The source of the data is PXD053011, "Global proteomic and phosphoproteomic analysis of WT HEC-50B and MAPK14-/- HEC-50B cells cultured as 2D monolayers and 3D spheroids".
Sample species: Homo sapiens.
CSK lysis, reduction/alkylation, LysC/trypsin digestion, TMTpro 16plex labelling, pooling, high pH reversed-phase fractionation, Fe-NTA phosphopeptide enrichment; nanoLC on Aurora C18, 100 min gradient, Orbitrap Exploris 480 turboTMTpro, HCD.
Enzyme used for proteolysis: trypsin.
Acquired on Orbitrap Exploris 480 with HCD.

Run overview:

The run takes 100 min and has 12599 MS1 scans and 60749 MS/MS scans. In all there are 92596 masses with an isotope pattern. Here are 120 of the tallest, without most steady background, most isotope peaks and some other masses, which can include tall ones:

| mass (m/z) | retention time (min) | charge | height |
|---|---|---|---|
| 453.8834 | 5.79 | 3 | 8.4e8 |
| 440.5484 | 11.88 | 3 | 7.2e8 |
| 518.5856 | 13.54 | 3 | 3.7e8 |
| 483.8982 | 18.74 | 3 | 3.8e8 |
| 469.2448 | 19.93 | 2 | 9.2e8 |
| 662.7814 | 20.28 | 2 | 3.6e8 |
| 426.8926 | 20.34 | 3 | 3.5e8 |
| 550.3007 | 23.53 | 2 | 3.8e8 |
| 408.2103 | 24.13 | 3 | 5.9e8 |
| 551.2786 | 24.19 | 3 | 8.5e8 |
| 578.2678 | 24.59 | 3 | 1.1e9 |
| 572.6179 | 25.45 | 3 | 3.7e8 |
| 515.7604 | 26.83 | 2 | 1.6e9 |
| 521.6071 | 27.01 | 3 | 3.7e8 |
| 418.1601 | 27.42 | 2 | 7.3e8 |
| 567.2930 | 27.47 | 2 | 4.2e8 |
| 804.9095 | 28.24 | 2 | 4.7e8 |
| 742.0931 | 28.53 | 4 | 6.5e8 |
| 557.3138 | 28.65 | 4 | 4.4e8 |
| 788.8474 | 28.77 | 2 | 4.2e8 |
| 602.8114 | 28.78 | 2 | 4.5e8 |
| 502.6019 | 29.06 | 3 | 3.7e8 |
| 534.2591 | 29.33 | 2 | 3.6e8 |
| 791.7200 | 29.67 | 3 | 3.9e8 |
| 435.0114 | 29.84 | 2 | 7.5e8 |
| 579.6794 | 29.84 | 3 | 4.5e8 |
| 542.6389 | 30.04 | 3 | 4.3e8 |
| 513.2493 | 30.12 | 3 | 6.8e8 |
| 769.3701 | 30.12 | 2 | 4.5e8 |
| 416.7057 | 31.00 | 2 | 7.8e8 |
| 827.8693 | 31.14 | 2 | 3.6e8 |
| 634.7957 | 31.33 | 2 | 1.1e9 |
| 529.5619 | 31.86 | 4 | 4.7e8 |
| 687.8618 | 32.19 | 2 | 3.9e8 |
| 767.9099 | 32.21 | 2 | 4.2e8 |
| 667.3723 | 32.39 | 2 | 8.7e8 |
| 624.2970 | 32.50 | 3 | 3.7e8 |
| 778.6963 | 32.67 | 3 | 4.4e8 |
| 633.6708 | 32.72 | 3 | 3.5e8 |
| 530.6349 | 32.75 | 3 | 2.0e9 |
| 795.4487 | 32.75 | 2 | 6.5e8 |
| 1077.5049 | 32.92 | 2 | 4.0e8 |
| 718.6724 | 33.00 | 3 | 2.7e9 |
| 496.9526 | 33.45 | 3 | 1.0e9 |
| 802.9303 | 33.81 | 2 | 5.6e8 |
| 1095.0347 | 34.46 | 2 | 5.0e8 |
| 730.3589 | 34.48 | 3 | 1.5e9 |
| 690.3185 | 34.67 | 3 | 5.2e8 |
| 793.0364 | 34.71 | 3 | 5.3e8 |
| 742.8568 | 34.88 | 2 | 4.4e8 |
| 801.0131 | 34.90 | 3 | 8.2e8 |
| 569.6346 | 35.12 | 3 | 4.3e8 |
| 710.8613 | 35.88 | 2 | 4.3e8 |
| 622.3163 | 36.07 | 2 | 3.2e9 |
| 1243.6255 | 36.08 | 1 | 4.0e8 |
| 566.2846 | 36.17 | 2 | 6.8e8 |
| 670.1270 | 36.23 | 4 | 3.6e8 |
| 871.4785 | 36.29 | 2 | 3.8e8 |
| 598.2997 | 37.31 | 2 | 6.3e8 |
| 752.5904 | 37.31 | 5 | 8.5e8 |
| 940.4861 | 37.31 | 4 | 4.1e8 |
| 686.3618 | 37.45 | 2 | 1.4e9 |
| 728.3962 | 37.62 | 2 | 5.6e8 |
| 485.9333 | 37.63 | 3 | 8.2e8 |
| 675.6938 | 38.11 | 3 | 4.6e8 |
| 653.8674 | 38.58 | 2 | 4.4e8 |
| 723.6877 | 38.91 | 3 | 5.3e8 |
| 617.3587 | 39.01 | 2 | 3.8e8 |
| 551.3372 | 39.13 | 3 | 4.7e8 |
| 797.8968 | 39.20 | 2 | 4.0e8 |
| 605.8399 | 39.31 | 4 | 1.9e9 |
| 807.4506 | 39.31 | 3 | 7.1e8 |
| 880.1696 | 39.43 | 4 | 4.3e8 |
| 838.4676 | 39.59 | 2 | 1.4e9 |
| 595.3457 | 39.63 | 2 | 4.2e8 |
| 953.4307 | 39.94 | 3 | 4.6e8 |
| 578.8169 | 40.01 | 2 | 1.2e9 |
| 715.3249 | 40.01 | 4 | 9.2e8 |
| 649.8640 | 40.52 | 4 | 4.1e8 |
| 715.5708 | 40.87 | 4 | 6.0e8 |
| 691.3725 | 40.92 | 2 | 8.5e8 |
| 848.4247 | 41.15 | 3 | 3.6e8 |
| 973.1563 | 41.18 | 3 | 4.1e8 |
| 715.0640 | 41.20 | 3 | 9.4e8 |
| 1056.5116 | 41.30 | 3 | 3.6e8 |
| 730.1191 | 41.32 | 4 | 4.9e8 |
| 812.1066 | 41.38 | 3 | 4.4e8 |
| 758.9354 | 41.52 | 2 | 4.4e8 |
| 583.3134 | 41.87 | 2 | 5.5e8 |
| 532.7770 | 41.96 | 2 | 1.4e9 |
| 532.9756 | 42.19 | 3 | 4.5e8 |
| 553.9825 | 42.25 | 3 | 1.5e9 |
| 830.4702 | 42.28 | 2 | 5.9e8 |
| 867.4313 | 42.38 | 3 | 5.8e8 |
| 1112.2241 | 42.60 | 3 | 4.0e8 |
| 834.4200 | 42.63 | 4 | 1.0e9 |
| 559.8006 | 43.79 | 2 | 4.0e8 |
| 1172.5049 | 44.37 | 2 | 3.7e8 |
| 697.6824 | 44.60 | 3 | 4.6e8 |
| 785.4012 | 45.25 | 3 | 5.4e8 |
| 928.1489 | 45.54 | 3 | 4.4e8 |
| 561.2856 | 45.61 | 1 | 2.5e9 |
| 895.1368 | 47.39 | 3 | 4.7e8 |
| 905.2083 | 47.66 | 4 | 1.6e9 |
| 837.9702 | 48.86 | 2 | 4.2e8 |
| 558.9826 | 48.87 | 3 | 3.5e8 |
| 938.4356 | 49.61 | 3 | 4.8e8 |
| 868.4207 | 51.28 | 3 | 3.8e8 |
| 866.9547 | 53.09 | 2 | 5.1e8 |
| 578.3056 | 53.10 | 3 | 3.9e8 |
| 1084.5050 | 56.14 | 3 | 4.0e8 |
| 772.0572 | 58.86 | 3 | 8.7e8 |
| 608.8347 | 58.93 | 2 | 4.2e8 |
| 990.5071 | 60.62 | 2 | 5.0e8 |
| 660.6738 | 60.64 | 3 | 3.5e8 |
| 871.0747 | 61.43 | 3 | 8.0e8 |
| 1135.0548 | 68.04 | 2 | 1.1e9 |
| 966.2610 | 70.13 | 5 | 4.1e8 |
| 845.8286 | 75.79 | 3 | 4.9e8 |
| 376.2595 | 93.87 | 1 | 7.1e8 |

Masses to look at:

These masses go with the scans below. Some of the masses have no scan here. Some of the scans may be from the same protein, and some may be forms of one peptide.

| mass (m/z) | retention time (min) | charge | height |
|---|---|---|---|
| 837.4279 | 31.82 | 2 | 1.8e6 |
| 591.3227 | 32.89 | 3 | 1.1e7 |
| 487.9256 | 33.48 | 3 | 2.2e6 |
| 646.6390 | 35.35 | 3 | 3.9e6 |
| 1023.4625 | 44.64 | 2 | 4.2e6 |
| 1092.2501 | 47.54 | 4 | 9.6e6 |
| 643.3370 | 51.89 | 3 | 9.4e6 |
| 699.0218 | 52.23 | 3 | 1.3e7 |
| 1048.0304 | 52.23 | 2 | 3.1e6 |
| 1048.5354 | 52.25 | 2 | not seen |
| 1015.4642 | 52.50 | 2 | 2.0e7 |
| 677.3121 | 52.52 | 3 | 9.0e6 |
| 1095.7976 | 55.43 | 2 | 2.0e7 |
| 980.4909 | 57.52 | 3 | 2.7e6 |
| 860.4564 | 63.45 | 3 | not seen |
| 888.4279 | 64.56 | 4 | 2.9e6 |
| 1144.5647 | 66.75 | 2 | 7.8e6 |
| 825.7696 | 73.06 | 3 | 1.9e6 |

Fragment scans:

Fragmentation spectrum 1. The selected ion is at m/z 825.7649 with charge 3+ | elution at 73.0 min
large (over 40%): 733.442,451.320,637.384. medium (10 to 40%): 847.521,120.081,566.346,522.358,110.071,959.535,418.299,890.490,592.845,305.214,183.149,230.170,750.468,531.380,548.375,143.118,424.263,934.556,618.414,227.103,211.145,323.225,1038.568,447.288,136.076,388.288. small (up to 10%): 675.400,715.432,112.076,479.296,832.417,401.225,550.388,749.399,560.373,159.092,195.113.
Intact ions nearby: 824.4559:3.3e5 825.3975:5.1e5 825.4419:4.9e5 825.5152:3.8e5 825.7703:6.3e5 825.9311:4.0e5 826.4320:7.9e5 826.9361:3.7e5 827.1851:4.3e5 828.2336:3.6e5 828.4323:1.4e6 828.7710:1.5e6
Top hit: [+304.2071]-LLSDPELS[+79.9663]ATESPLADK[+304.2071] via the M+1 peak
Probability: 65%
Could also be: [+304.2071]-LLSDPELSAT[+79.9663]ESPLADK[+304.2071] via the M+1 peak (15%); [+304.2071]-LLSDPELSATES[+79.9663]PLADK[+304.2071] via the M+1 peak (5%)
Fragment assignments, assuming the first:
| m/z | ion |
|---|---|
| 451.320 | y1 +K[+304.2071] |
| 566.346 | y2 +D |
| 637.384 | y3 +A |
| 750.468 | y4 +L |
| 847.521 | y5 +P |
| 424.263 | y5²⁺ |
| 934.556 | y6 +S |
| 418.299 | b1 +[+304.2071]-L |
| 531.380 | b2 +L |
| 618.414 | b3 +S |
| 733.442 | b4 +D |
| 959.535 | b6 +PE |
| 715.432 | b4-H2O |
| 183.149 | internal PL-CO |
| 211.145 | internal PL |
| 227.103 | internal PE |
| 305.214 | cleaved tag |

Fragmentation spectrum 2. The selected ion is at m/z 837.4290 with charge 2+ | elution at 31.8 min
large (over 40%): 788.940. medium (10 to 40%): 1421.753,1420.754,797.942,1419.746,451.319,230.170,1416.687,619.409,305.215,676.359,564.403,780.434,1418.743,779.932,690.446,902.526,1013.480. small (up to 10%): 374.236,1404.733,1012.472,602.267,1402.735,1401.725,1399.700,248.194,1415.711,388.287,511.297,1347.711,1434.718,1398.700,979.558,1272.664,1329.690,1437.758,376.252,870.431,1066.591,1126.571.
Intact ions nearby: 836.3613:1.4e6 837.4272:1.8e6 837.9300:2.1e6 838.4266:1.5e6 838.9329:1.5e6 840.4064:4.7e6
Top hit: [+304.2071]-S[+79.9663]HSGNAGDLK[+304.2071]
Probability: 65%
Could also be: [+304.2071]-SHS[+79.9663]GNAGDLK[+304.2071] (25%)
Fragment assignments, assuming the first:
| m/z | ion |
|---|---|
| 451.319 | y1 +K[+304.2071] |
| 564.403 | y2 +L |
| 511.297 | b2-H3PO4 |
| 1012.472 | b8-H3PO4 |
| 305.215 | cleaved tag |

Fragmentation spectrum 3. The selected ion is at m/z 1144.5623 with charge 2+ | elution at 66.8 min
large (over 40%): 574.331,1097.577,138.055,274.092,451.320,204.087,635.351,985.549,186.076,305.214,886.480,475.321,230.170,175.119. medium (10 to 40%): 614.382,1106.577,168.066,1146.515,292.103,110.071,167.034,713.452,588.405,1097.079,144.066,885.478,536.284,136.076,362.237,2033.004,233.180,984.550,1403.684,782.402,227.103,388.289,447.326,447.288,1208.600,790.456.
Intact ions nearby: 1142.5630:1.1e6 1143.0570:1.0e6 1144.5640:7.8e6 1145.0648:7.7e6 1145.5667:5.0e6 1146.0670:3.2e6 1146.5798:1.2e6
Top hit: [+304.2071]-GLLSDS[+79.9663]MTDVPVDTGVAAR
Probability: 60%
Could also be: [+304.2071]-GLLS[+79.9663]DSMTDVPVDTGVAAR (15%); [+304.2071]-GLLSDSMT[+79.9663]DVPVDTGVAAR (10%)
Fragment assignments, assuming the first:
| m/z | ion |
|---|---|
| 175.119 | y1 +R |
| 574.331 | y6 |
| 885.478 | y9 +PVD |
| 984.550 | y10 +V |
| 362.237 | b1 +[+304.2071]-G |
| 475.321 | b2 +L |
| 588.405 | b3 +L |
| 790.456 | b5 +SD |
| 447.326 | a2 |
| 305.214 | cleaved tag |

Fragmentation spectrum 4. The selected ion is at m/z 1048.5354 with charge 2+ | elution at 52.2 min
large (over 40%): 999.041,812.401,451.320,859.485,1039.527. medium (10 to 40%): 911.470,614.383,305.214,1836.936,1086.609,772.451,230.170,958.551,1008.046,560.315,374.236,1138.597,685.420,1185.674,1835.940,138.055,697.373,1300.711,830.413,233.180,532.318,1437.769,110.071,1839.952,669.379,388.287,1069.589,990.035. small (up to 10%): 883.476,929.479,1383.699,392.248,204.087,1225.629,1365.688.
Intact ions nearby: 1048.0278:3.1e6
Top hit: [+304.2071]-S[+79.9663]WHDVQVSSAYK[+304.2071] via the M+1 peak
Probability: 99%
Fragment assignments:
| m/z | ion |
|---|---|
| 451.320 | y1 +K[+304.2071] |
| 614.383 | y2 +Y |
| 685.420 | y3 +A |
| 772.451 | y4 +S |
| 859.485 | y5 +S |
| 958.551 | y6 +V |
| 1086.609 | y7 +Q |
| 1185.674 | y8 +V |
| 1300.711 | y9 +D |
| 1437.769 | y10 +H |
| 1069.589 | y7-NH3 |
| 560.315 | b2-H3PO4 |
| 697.373 | b3-H3PO4 |
| 812.401 | b4-H3PO4 |
| 911.470 | b5-H3PO4 |
| 1138.597 | b7-H3PO4 |
| 1225.629 | b8-H3PO4 |
| 1383.699 | b10-H3PO4 |
| 999.041 | prec-H3PO4²⁺ |
| 110.071 | immonium H |
| 305.214 | cleaved tag |

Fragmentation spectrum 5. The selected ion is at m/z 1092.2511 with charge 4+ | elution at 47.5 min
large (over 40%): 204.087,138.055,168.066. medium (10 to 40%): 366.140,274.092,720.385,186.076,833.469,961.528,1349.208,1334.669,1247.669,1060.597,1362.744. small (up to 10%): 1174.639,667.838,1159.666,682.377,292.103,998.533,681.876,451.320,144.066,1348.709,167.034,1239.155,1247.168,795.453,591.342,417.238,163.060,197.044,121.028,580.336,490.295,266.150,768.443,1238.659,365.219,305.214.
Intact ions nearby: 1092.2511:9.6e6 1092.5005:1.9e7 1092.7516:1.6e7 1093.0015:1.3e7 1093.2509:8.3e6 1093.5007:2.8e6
Top hit: [+304.2071]-GQTEIQVNC[+57.0215]PPAVTEN[+1872.6505]K[+304.2071]
Probability: 90%
Fragment assignments:
| m/z | ion |
|---|---|
| 451.320 | y1 +K[+304.2071] |
| 795.453 | y4 +TEN |
| 1159.666 | y8 |
| 580.336 | y8²⁺ |
| 490.295 | b2 +[+304.2071]-GQ |
| 591.342 | b3 +T |
| 720.385 | b4 +E |
| 833.469 | b5 +I |
| 961.528 | b6 +Q |
| 1060.597 | b7 +V |
| 1174.639 | b8 +N |
| 1334.669 | b9 +C[+57.0215] |
| 138.055 | HexNAc fragment |
| 144.066 | HexNAc fragment |
| 168.066 | HexNAc-2H2O |
| 186.076 | HexNAc-H2O |
| 204.087 | HexNAc |
| 274.092 | NeuAc-H2O |
| 292.103 | NeuAc |
| 366.140 | HexHexNAc |
| 1247.168 | Y0²⁺ |
| 1348.709 | Y1²⁺ |
| 266.150 | internal PPA |
| 365.219 | internal PPAV |
| 305.214 | cleaved tag |
| 1247.669 | Y0²⁺ isotope |
| 1349.208 | Y1²⁺ isotope |

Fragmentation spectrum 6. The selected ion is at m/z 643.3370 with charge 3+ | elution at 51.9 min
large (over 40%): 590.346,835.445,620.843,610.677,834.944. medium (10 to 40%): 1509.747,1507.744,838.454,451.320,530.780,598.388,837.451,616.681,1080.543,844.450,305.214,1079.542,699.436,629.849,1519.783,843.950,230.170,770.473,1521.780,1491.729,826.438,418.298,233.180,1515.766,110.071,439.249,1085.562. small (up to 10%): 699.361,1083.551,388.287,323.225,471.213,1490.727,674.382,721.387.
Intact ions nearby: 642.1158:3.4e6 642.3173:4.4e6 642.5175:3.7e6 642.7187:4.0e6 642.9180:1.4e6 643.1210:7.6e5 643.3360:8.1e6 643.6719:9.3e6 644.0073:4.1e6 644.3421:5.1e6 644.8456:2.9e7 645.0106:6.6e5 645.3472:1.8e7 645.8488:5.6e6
Top hit: [+304.2071]-LGDMRNS[+79.9663]ATFK[+304.2071]
Probability: 99%
Fragment assignments:
| m/z | ion |
|---|---|
| 451.320 | y1 +K[+304.2071] |
| 598.388 | y2 +F |
| 699.436 | y3 +T |
| 770.473 | y4 +A |
| 418.298 | b1 +[+304.2071]-L |
| 590.346 | b3 +GD |
| 721.387 | b4 +M |
| 439.249 | b5²⁺ +R |
| 620.843 | y8-H3PO4²⁺ |
| 530.780 | b7-H3PO4²⁺ |
| 610.677 | prec-H3PO4³⁺ |
| 305.214 | cleaved tag |

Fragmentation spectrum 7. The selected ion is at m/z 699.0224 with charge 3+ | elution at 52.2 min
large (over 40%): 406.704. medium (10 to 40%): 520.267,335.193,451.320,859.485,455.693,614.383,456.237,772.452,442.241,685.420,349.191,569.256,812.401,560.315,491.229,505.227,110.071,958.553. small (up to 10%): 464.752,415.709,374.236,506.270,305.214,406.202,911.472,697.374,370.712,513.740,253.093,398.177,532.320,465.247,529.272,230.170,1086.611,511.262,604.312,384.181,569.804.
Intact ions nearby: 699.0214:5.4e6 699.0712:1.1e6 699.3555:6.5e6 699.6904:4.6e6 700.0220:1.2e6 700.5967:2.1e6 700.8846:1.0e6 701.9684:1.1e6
Top hit: [+304.2071]-S[+79.9663]WHDVQVSSAYK[+304.2071]
Probability: 99%
Fragment assignments:
| m/z | ion |
|---|---|
| 451.320 | y1 +K[+304.2071] |
| 614.383 | y2 +Y |
| 685.420 | y3 +A |
| 772.452 | y4 +S |
| 859.485 | y5 +S |
| 958.553 | y6 +V |
| 1086.611 | y7 +Q |
| 398.177 | b3²⁺ +[+304.2071]-S[+79.9663]WH |
| 455.693 | b4²⁺ +D |
| 505.227 | b5²⁺ +V |
| 569.256 | b6²⁺ +Q |
| 560.315 | b2-H3PO4 |
| 697.374 | b3-H3PO4 |
| 349.191 | b3-H3PO4²⁺ |
| 812.401 | b4-H3PO4 |
| 406.704 | b4-H3PO4²⁺ |
| 911.472 | b5-H3PO4 |
| 456.237 | b5-H3PO4²⁺ |
| 520.267 | b6-H3PO4²⁺ |
| 569.804 | b7-H3PO4²⁺ |
| 253.093 | internal HD |
| 110.071 | immonium H |
| 305.214 | cleaved tag |

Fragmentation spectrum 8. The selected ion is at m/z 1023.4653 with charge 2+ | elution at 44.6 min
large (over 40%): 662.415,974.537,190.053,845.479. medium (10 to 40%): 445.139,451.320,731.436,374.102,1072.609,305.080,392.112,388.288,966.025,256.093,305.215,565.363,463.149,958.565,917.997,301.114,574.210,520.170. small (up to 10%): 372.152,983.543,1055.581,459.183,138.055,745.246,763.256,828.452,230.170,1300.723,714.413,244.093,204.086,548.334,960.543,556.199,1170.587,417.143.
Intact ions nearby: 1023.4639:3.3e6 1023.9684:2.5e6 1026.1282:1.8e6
Top hit: [+42.0106]-M[+15.9949]DSAGQDINLNS[+79.9663]PNK[+304.2071]
Probability: 99%
Fragment assignments:
| m/z | ion |
|---|---|
| 451.320 | y1 +K[+304.2071] |
| 565.363 | y2 +N |
| 662.415 | y3 +P |
| 1170.587 | y7 |
| 190.053 | b1 +[+42.0106]-M[+15.9949] |
| 305.080 | b2 +D |
| 392.112 | b3 +S |
| 463.149 | b4 +A |
| 520.170 | b5 +G |
| 763.256 | b7 +QD |
| 548.334 | y2-NH3 |
| 731.436 | y4-H3PO4 |
| 845.479 | y5-H3PO4 |
| 958.565 | y6-H3PO4 |
| 1072.609 | y7-H3PO4 |
| 1300.723 | y9-H3PO4 |
| 374.102 | b3-H2O |
| 445.139 | b4-H2O |
| 745.246 | b7-H2O |
| 244.093 | internal QD |
| 301.114 | internal GQD |
| 372.152 | internal AGQD |
| 305.215 | cleaved tag |

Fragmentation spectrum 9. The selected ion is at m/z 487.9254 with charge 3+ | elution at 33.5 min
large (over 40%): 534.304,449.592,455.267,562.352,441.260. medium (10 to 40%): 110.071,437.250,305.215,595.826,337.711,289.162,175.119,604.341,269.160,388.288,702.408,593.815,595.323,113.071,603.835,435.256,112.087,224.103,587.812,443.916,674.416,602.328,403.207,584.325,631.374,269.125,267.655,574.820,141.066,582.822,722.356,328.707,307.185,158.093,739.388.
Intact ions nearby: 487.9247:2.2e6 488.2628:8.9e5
Top hit: [+304.2071]-RFS[+79.9663]RLENR
Probability: 90%
Fragment assignments:
| m/z | ion |
|---|---|
| 175.119 | y1 +R |
| 289.162 | y2 +N |
| 158.093 | y1-NH3 |
| 455.267 | prec-H3PO4³⁺ |
| 112.087 | immonium R-NH3 |
| 305.215 | cleaved tag |

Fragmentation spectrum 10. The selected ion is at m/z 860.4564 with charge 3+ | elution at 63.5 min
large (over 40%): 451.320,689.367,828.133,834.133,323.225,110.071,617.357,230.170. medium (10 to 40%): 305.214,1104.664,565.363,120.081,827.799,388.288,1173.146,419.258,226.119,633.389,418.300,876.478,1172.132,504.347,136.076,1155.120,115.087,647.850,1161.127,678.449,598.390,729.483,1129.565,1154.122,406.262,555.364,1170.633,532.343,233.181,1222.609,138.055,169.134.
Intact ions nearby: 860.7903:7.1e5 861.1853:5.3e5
Top hit: [+304.2071]-NITFTC[+57.0215]PRT[+79.9663]PSELINK[+304.2071]
Probability: 95%
Could also be: [+304.2071]-NITFT[+79.9663]C[+57.0215]PRTPSELINK[+304.2071] (5%)
Fragment assignments, assuming the first:
| m/z | ion |
|---|---|
| 451.320 | y1 +K[+304.2071] |
| 565.363 | y2 +N |
| 678.449 | y3 +I |
| 1104.664 | y7 |
| 419.258 | b1 +[+304.2071]-N |
| 532.343 | b2 +I |
| 633.389 | b3 +T |
| 647.850 | b8²⁺ |
| 689.367 | b9-H3PO4²⁺ |
| 504.347 | a2 |
| 827.799 | prec-H3PO4³⁺ |
| 120.081 | immonium F |
| 305.214 | cleaved tag |
| 828.133 | prec-H3PO4³⁺ isotope |

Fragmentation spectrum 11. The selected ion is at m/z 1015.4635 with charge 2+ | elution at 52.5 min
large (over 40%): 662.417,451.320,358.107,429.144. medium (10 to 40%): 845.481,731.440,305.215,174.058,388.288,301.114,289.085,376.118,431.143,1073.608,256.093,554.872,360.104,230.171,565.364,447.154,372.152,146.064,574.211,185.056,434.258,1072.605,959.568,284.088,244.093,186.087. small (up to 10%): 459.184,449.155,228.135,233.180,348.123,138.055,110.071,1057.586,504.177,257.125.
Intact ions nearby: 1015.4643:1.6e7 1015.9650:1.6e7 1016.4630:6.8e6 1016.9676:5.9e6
Compared with scan 8, this peptide measures about 16.00 Da lighter. The peaks in common include that scan's y1, y2 and y3. Moved by the same mass: scan 8's b3 to 376.118, b4 to 447.154, b5 to 504.177.
Top hit: [+42.0106]-MDSAGQDINLNS[+79.9663]PNK[+304.2071]
Probability: 99%
Fragment assignments:
| m/z | ion |
|---|---|
| 451.320 | y1 +K[+304.2071] |
| 565.364 | y2 +N |
| 662.417 | y3 +P |
| 174.058 | b1 +[+42.0106]-M |
| 289.085 | b2 +D |
| 376.118 | b3 +S |
| 447.154 | b4 +A |
| 504.177 | b5 +G |
| 731.440 | y4-H3PO4 |
| 845.481 | y5-H3PO4 |
| 1072.605 | y7-H3PO4 |
| 358.107 | b3-H2O |
| 429.144 | b4-H2O |
| 146.064 | a1 |
| 348.123 | a3 |
| 186.087 | internal GQ |
| 228.135 | internal IN |
| 244.093 | internal QD |
| 257.125 | internal AGQ |
| 301.114 | internal GQD |
| 372.152 | internal AGQD |
| 305.215 | cleaved tag |

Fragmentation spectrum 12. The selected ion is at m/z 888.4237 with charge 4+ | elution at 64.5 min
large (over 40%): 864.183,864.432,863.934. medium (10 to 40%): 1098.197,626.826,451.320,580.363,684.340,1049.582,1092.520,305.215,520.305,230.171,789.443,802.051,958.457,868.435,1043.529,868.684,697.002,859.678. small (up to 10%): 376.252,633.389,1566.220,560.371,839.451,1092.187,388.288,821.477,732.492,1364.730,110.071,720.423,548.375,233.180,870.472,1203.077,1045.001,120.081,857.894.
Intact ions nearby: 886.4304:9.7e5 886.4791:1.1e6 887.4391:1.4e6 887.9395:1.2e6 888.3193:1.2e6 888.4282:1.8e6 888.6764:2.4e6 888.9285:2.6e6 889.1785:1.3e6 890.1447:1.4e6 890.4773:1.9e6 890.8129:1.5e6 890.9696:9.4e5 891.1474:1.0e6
Top hit: [+304.2071]-AGSISTLDSLDFARYS[+79.9663]DDGNRETDEK[+304.2071]
Probability: 90%
Fragment assignments:
| m/z | ion |
|---|---|
| 451.320 | y1 +K[+304.2071] |
| 580.363 | y2 +E |
| 626.826 | y8²⁺ |
| 684.340 | y9²⁺ +D |
| 376.252 | b1 +[+304.2071]-A |
| 520.305 | b3 +GS |
| 633.389 | b4 +I |
| 720.423 | b5 +S |
| 821.477 | b6 +T |
| 1049.582 | b8 +LD |
| 1364.730 | b11 +SLD |
| 1092.520 | b17²⁺ |
| 857.894 | y12-H3PO4²⁺ |
| 1045.001 | y15-H3PO4²⁺ |
| 1043.529 | b17-H3PO4²⁺ |
| 863.934 | prec-H3PO4⁴⁺ |
| 120.081 | immonium F |
| 305.215 | cleaved tag |
| 864.183 | prec-H3PO4⁴⁺ isotope |
| 864.432 | prec-H3PO4⁴⁺ 2nd isotope |

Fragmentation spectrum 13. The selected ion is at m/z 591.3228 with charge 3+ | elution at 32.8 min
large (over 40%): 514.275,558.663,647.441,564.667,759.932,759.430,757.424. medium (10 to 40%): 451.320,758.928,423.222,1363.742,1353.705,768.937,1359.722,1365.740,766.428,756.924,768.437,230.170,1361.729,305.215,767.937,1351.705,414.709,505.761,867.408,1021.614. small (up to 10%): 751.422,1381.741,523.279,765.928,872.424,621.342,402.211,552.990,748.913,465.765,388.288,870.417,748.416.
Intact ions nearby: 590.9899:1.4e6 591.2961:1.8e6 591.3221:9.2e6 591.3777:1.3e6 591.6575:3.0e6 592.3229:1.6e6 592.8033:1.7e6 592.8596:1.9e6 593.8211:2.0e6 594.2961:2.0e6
Top hit: [+304.2071]-SC[+57.0215]HRLS[+79.9663]PVK[+304.2071]
Probability: 45%
Could also be: none of these (55%)
Fragment assignments:
| m/z | ion |
|---|---|
| 451.320 | y1 +K[+304.2071] |
| 647.441 | y3 +PV |
| 423.222 | b4²⁺ |
| 414.709 | b4-NH3²⁺ |
| 514.275 | b6-H3PO4²⁺ |
| 558.663 | prec-H3PO4³⁺ |
| 305.215 | cleaved tag |

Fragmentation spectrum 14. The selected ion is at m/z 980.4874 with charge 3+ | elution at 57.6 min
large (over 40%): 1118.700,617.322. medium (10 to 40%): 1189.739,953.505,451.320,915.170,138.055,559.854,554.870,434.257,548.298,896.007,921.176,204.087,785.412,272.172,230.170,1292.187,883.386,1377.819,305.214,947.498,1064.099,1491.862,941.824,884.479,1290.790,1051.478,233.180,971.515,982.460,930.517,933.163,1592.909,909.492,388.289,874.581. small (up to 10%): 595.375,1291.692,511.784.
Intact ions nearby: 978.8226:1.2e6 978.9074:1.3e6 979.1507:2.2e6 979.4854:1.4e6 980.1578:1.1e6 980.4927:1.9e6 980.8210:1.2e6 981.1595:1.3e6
Top hit: [+304.2071]-ENS[+79.9663]PAVS[+79.9663]PTTNSTAPFGLK[+304.2071]PR
Probability: 95%
Could also be: [+304.2071]-ENS[+79.9663]PAVSPT[+79.9663]TNSTAPFGLK[+304.2071]PR (5%)
Fragment assignments, assuming the first:
| m/z | ion |
|---|---|
| 272.172 | y2 +PR |
| 874.581 | y5 +GLK[+304.2071] |
| 1118.700 | y7 +PF |
| 559.854 | y7²⁺ |
| 1189.739 | y8 +A |
| 595.375 | y8²⁺ |
| 1290.790 | y9 +T |
| 1377.819 | y10 +S |
| 1491.862 | y11 +N |
| 1592.909 | y12 +T |
| 896.007 | y14²⁺ +PT |
| 434.257 | b1 +[+304.2071]-E |
| 548.298 | b2 +N |
| 883.386 | b5 +S[+79.9663]PA |
| 982.460 | b6 +V |
| 930.517 | y15-H3PO4²⁺ |
| 1064.099 | y18-H3PO4²⁺ |
| 617.322 | b3-H3PO4 |
| 785.412 | b5-H3PO4 |
| 884.479 | b6-H3PO4 |
| 1051.478 | b7-H3PO4 |
| 305.214 | cleaved tag |

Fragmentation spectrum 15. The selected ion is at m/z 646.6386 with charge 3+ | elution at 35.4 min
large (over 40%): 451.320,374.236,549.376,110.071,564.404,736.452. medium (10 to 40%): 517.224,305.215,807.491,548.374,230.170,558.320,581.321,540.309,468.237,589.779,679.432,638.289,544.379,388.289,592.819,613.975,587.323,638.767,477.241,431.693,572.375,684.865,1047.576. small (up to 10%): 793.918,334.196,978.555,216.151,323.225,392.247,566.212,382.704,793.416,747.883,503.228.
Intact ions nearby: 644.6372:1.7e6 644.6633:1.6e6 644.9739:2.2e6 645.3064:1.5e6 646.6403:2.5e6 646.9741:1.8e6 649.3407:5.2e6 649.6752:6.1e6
Top hit: [+304.2071]-S[+79.9663]PSHS[+79.9663]GNAGDLK[+304.2071]
Probability: 95%
Fragment assignments:
| m/z | ion |
|---|---|
| 451.320 | y1 +K[+304.2071] |
| 564.404 | y2 +L |
| 679.432 | y3 +D |
| 736.452 | y4 +G |
| 807.491 | y5 +A |
| 978.555 | y7 +GN |
| 566.212 | b7²⁺ |
| 1047.576 | y8-H3PO4 |
| 592.819 | y9-H3PO4²⁺ |
| 684.865 | y11-H3PO4²⁺ |
| 558.320 | b3-H3PO4 |
| 638.289 | b3-H2O |
| 431.693 | b5-H3PO4²⁺ |
| 517.224 | b7-H3PO4²⁺ |
| 638.767 | b10-H3PO4²⁺ |
| 613.975 | prec-H3PO4³⁺ |
| 110.071 | immonium H |
| 305.215 | cleaved tag |

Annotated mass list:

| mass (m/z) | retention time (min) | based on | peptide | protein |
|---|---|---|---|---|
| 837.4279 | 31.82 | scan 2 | [+304.2071]-S[+79.9663]HSGNAGDLK[+304.2071] (site uncertain) | BICC1 |
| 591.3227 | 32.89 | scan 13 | [+304.2071]-SC[+57.0215]HRLS[+79.9663]PVK[+304.2071] (only a guess) | LRCH1, if the peptide is right |
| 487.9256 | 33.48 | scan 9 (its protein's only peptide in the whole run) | [+304.2071]-RFS[+79.9663]RLENR | DAPK3 (rests on one peptide) |
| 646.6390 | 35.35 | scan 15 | [+304.2071]-S[+79.9663]PSHS[+79.9663]GNAGDLK[+304.2071] | BICC1 |
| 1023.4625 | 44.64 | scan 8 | [+42.0106]-M[+15.9949]DSAGQDINLNS[+79.9663]PNK[+304.2071] | TPD52L2 |
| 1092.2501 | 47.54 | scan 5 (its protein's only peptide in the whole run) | [+304.2071]-GQTEIQVNC[+57.0215]PPAVTEN[+1872.6505]K[+304.2071] | SYPL1 (rests on one peptide) |
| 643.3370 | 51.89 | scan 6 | [+304.2071]-LGDMRNS[+79.9663]ATFK[+304.2071] | TPD52L2 |
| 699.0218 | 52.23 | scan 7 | [+304.2071]-S[+79.9663]WHDVQVSSAYK[+304.2071] | a variant or close relative of TPD52L2 |
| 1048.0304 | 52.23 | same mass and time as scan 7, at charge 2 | [+304.2071]-S[+79.9663]WHDVQVSSAYK[+304.2071] | a variant or close relative of TPD52L2 |
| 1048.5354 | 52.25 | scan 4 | [+304.2071]-S[+79.9663]WHDVQVSSAYK[+304.2071] via the M+1 peak | a variant or close relative of TPD52L2 |
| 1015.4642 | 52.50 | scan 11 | [+42.0106]-MDSAGQDINLNS[+79.9663]PNK[+304.2071] | TPD52L2 |
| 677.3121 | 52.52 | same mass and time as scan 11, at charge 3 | [+42.0106]-MDSAGQDINLNS[+79.9663]PNK[+304.2071] | TPD52L2 |
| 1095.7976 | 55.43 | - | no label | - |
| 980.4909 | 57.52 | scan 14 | [+304.2071]-ENS[+79.9663]PAVS[+79.9663]PTTNSTAPFGLK[+304.2071]PR (site uncertain) | LRCH1 |
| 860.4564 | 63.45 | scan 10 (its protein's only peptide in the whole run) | [+304.2071]-NITFTC[+57.0215]PRT[+79.9663]PSELINK[+304.2071] (site uncertain) | MAP4 (rests on one peptide) |
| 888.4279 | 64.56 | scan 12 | [+304.2071]-AGSISTLDSLDFARYS[+79.9663]DDGNRETDEK[+304.2071] | RELCH |
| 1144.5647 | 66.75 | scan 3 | [+304.2071]-GLLSDS[+79.9663]MTDVPVDTGVAAR (site uncertain) | TPD52L2 |
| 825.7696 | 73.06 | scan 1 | [+304.2071]-LLSDPELS[+79.9663]ATESPLADK[+304.2071] via the M+1 peak (site uncertain) | BICC1 |

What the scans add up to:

- Scans 1, 2 and 15: 3 peptides of Protein bicaudal C homolog 1 (BICC1, Q9H694). These scans cover residues 633-644 and 677-693 of its 974 residues.
- Scans 3, 4, 6, 7, 8 and 11: 4 peptides of Tumor protein D54 (TPD52L2, O43399) or of its close relatives.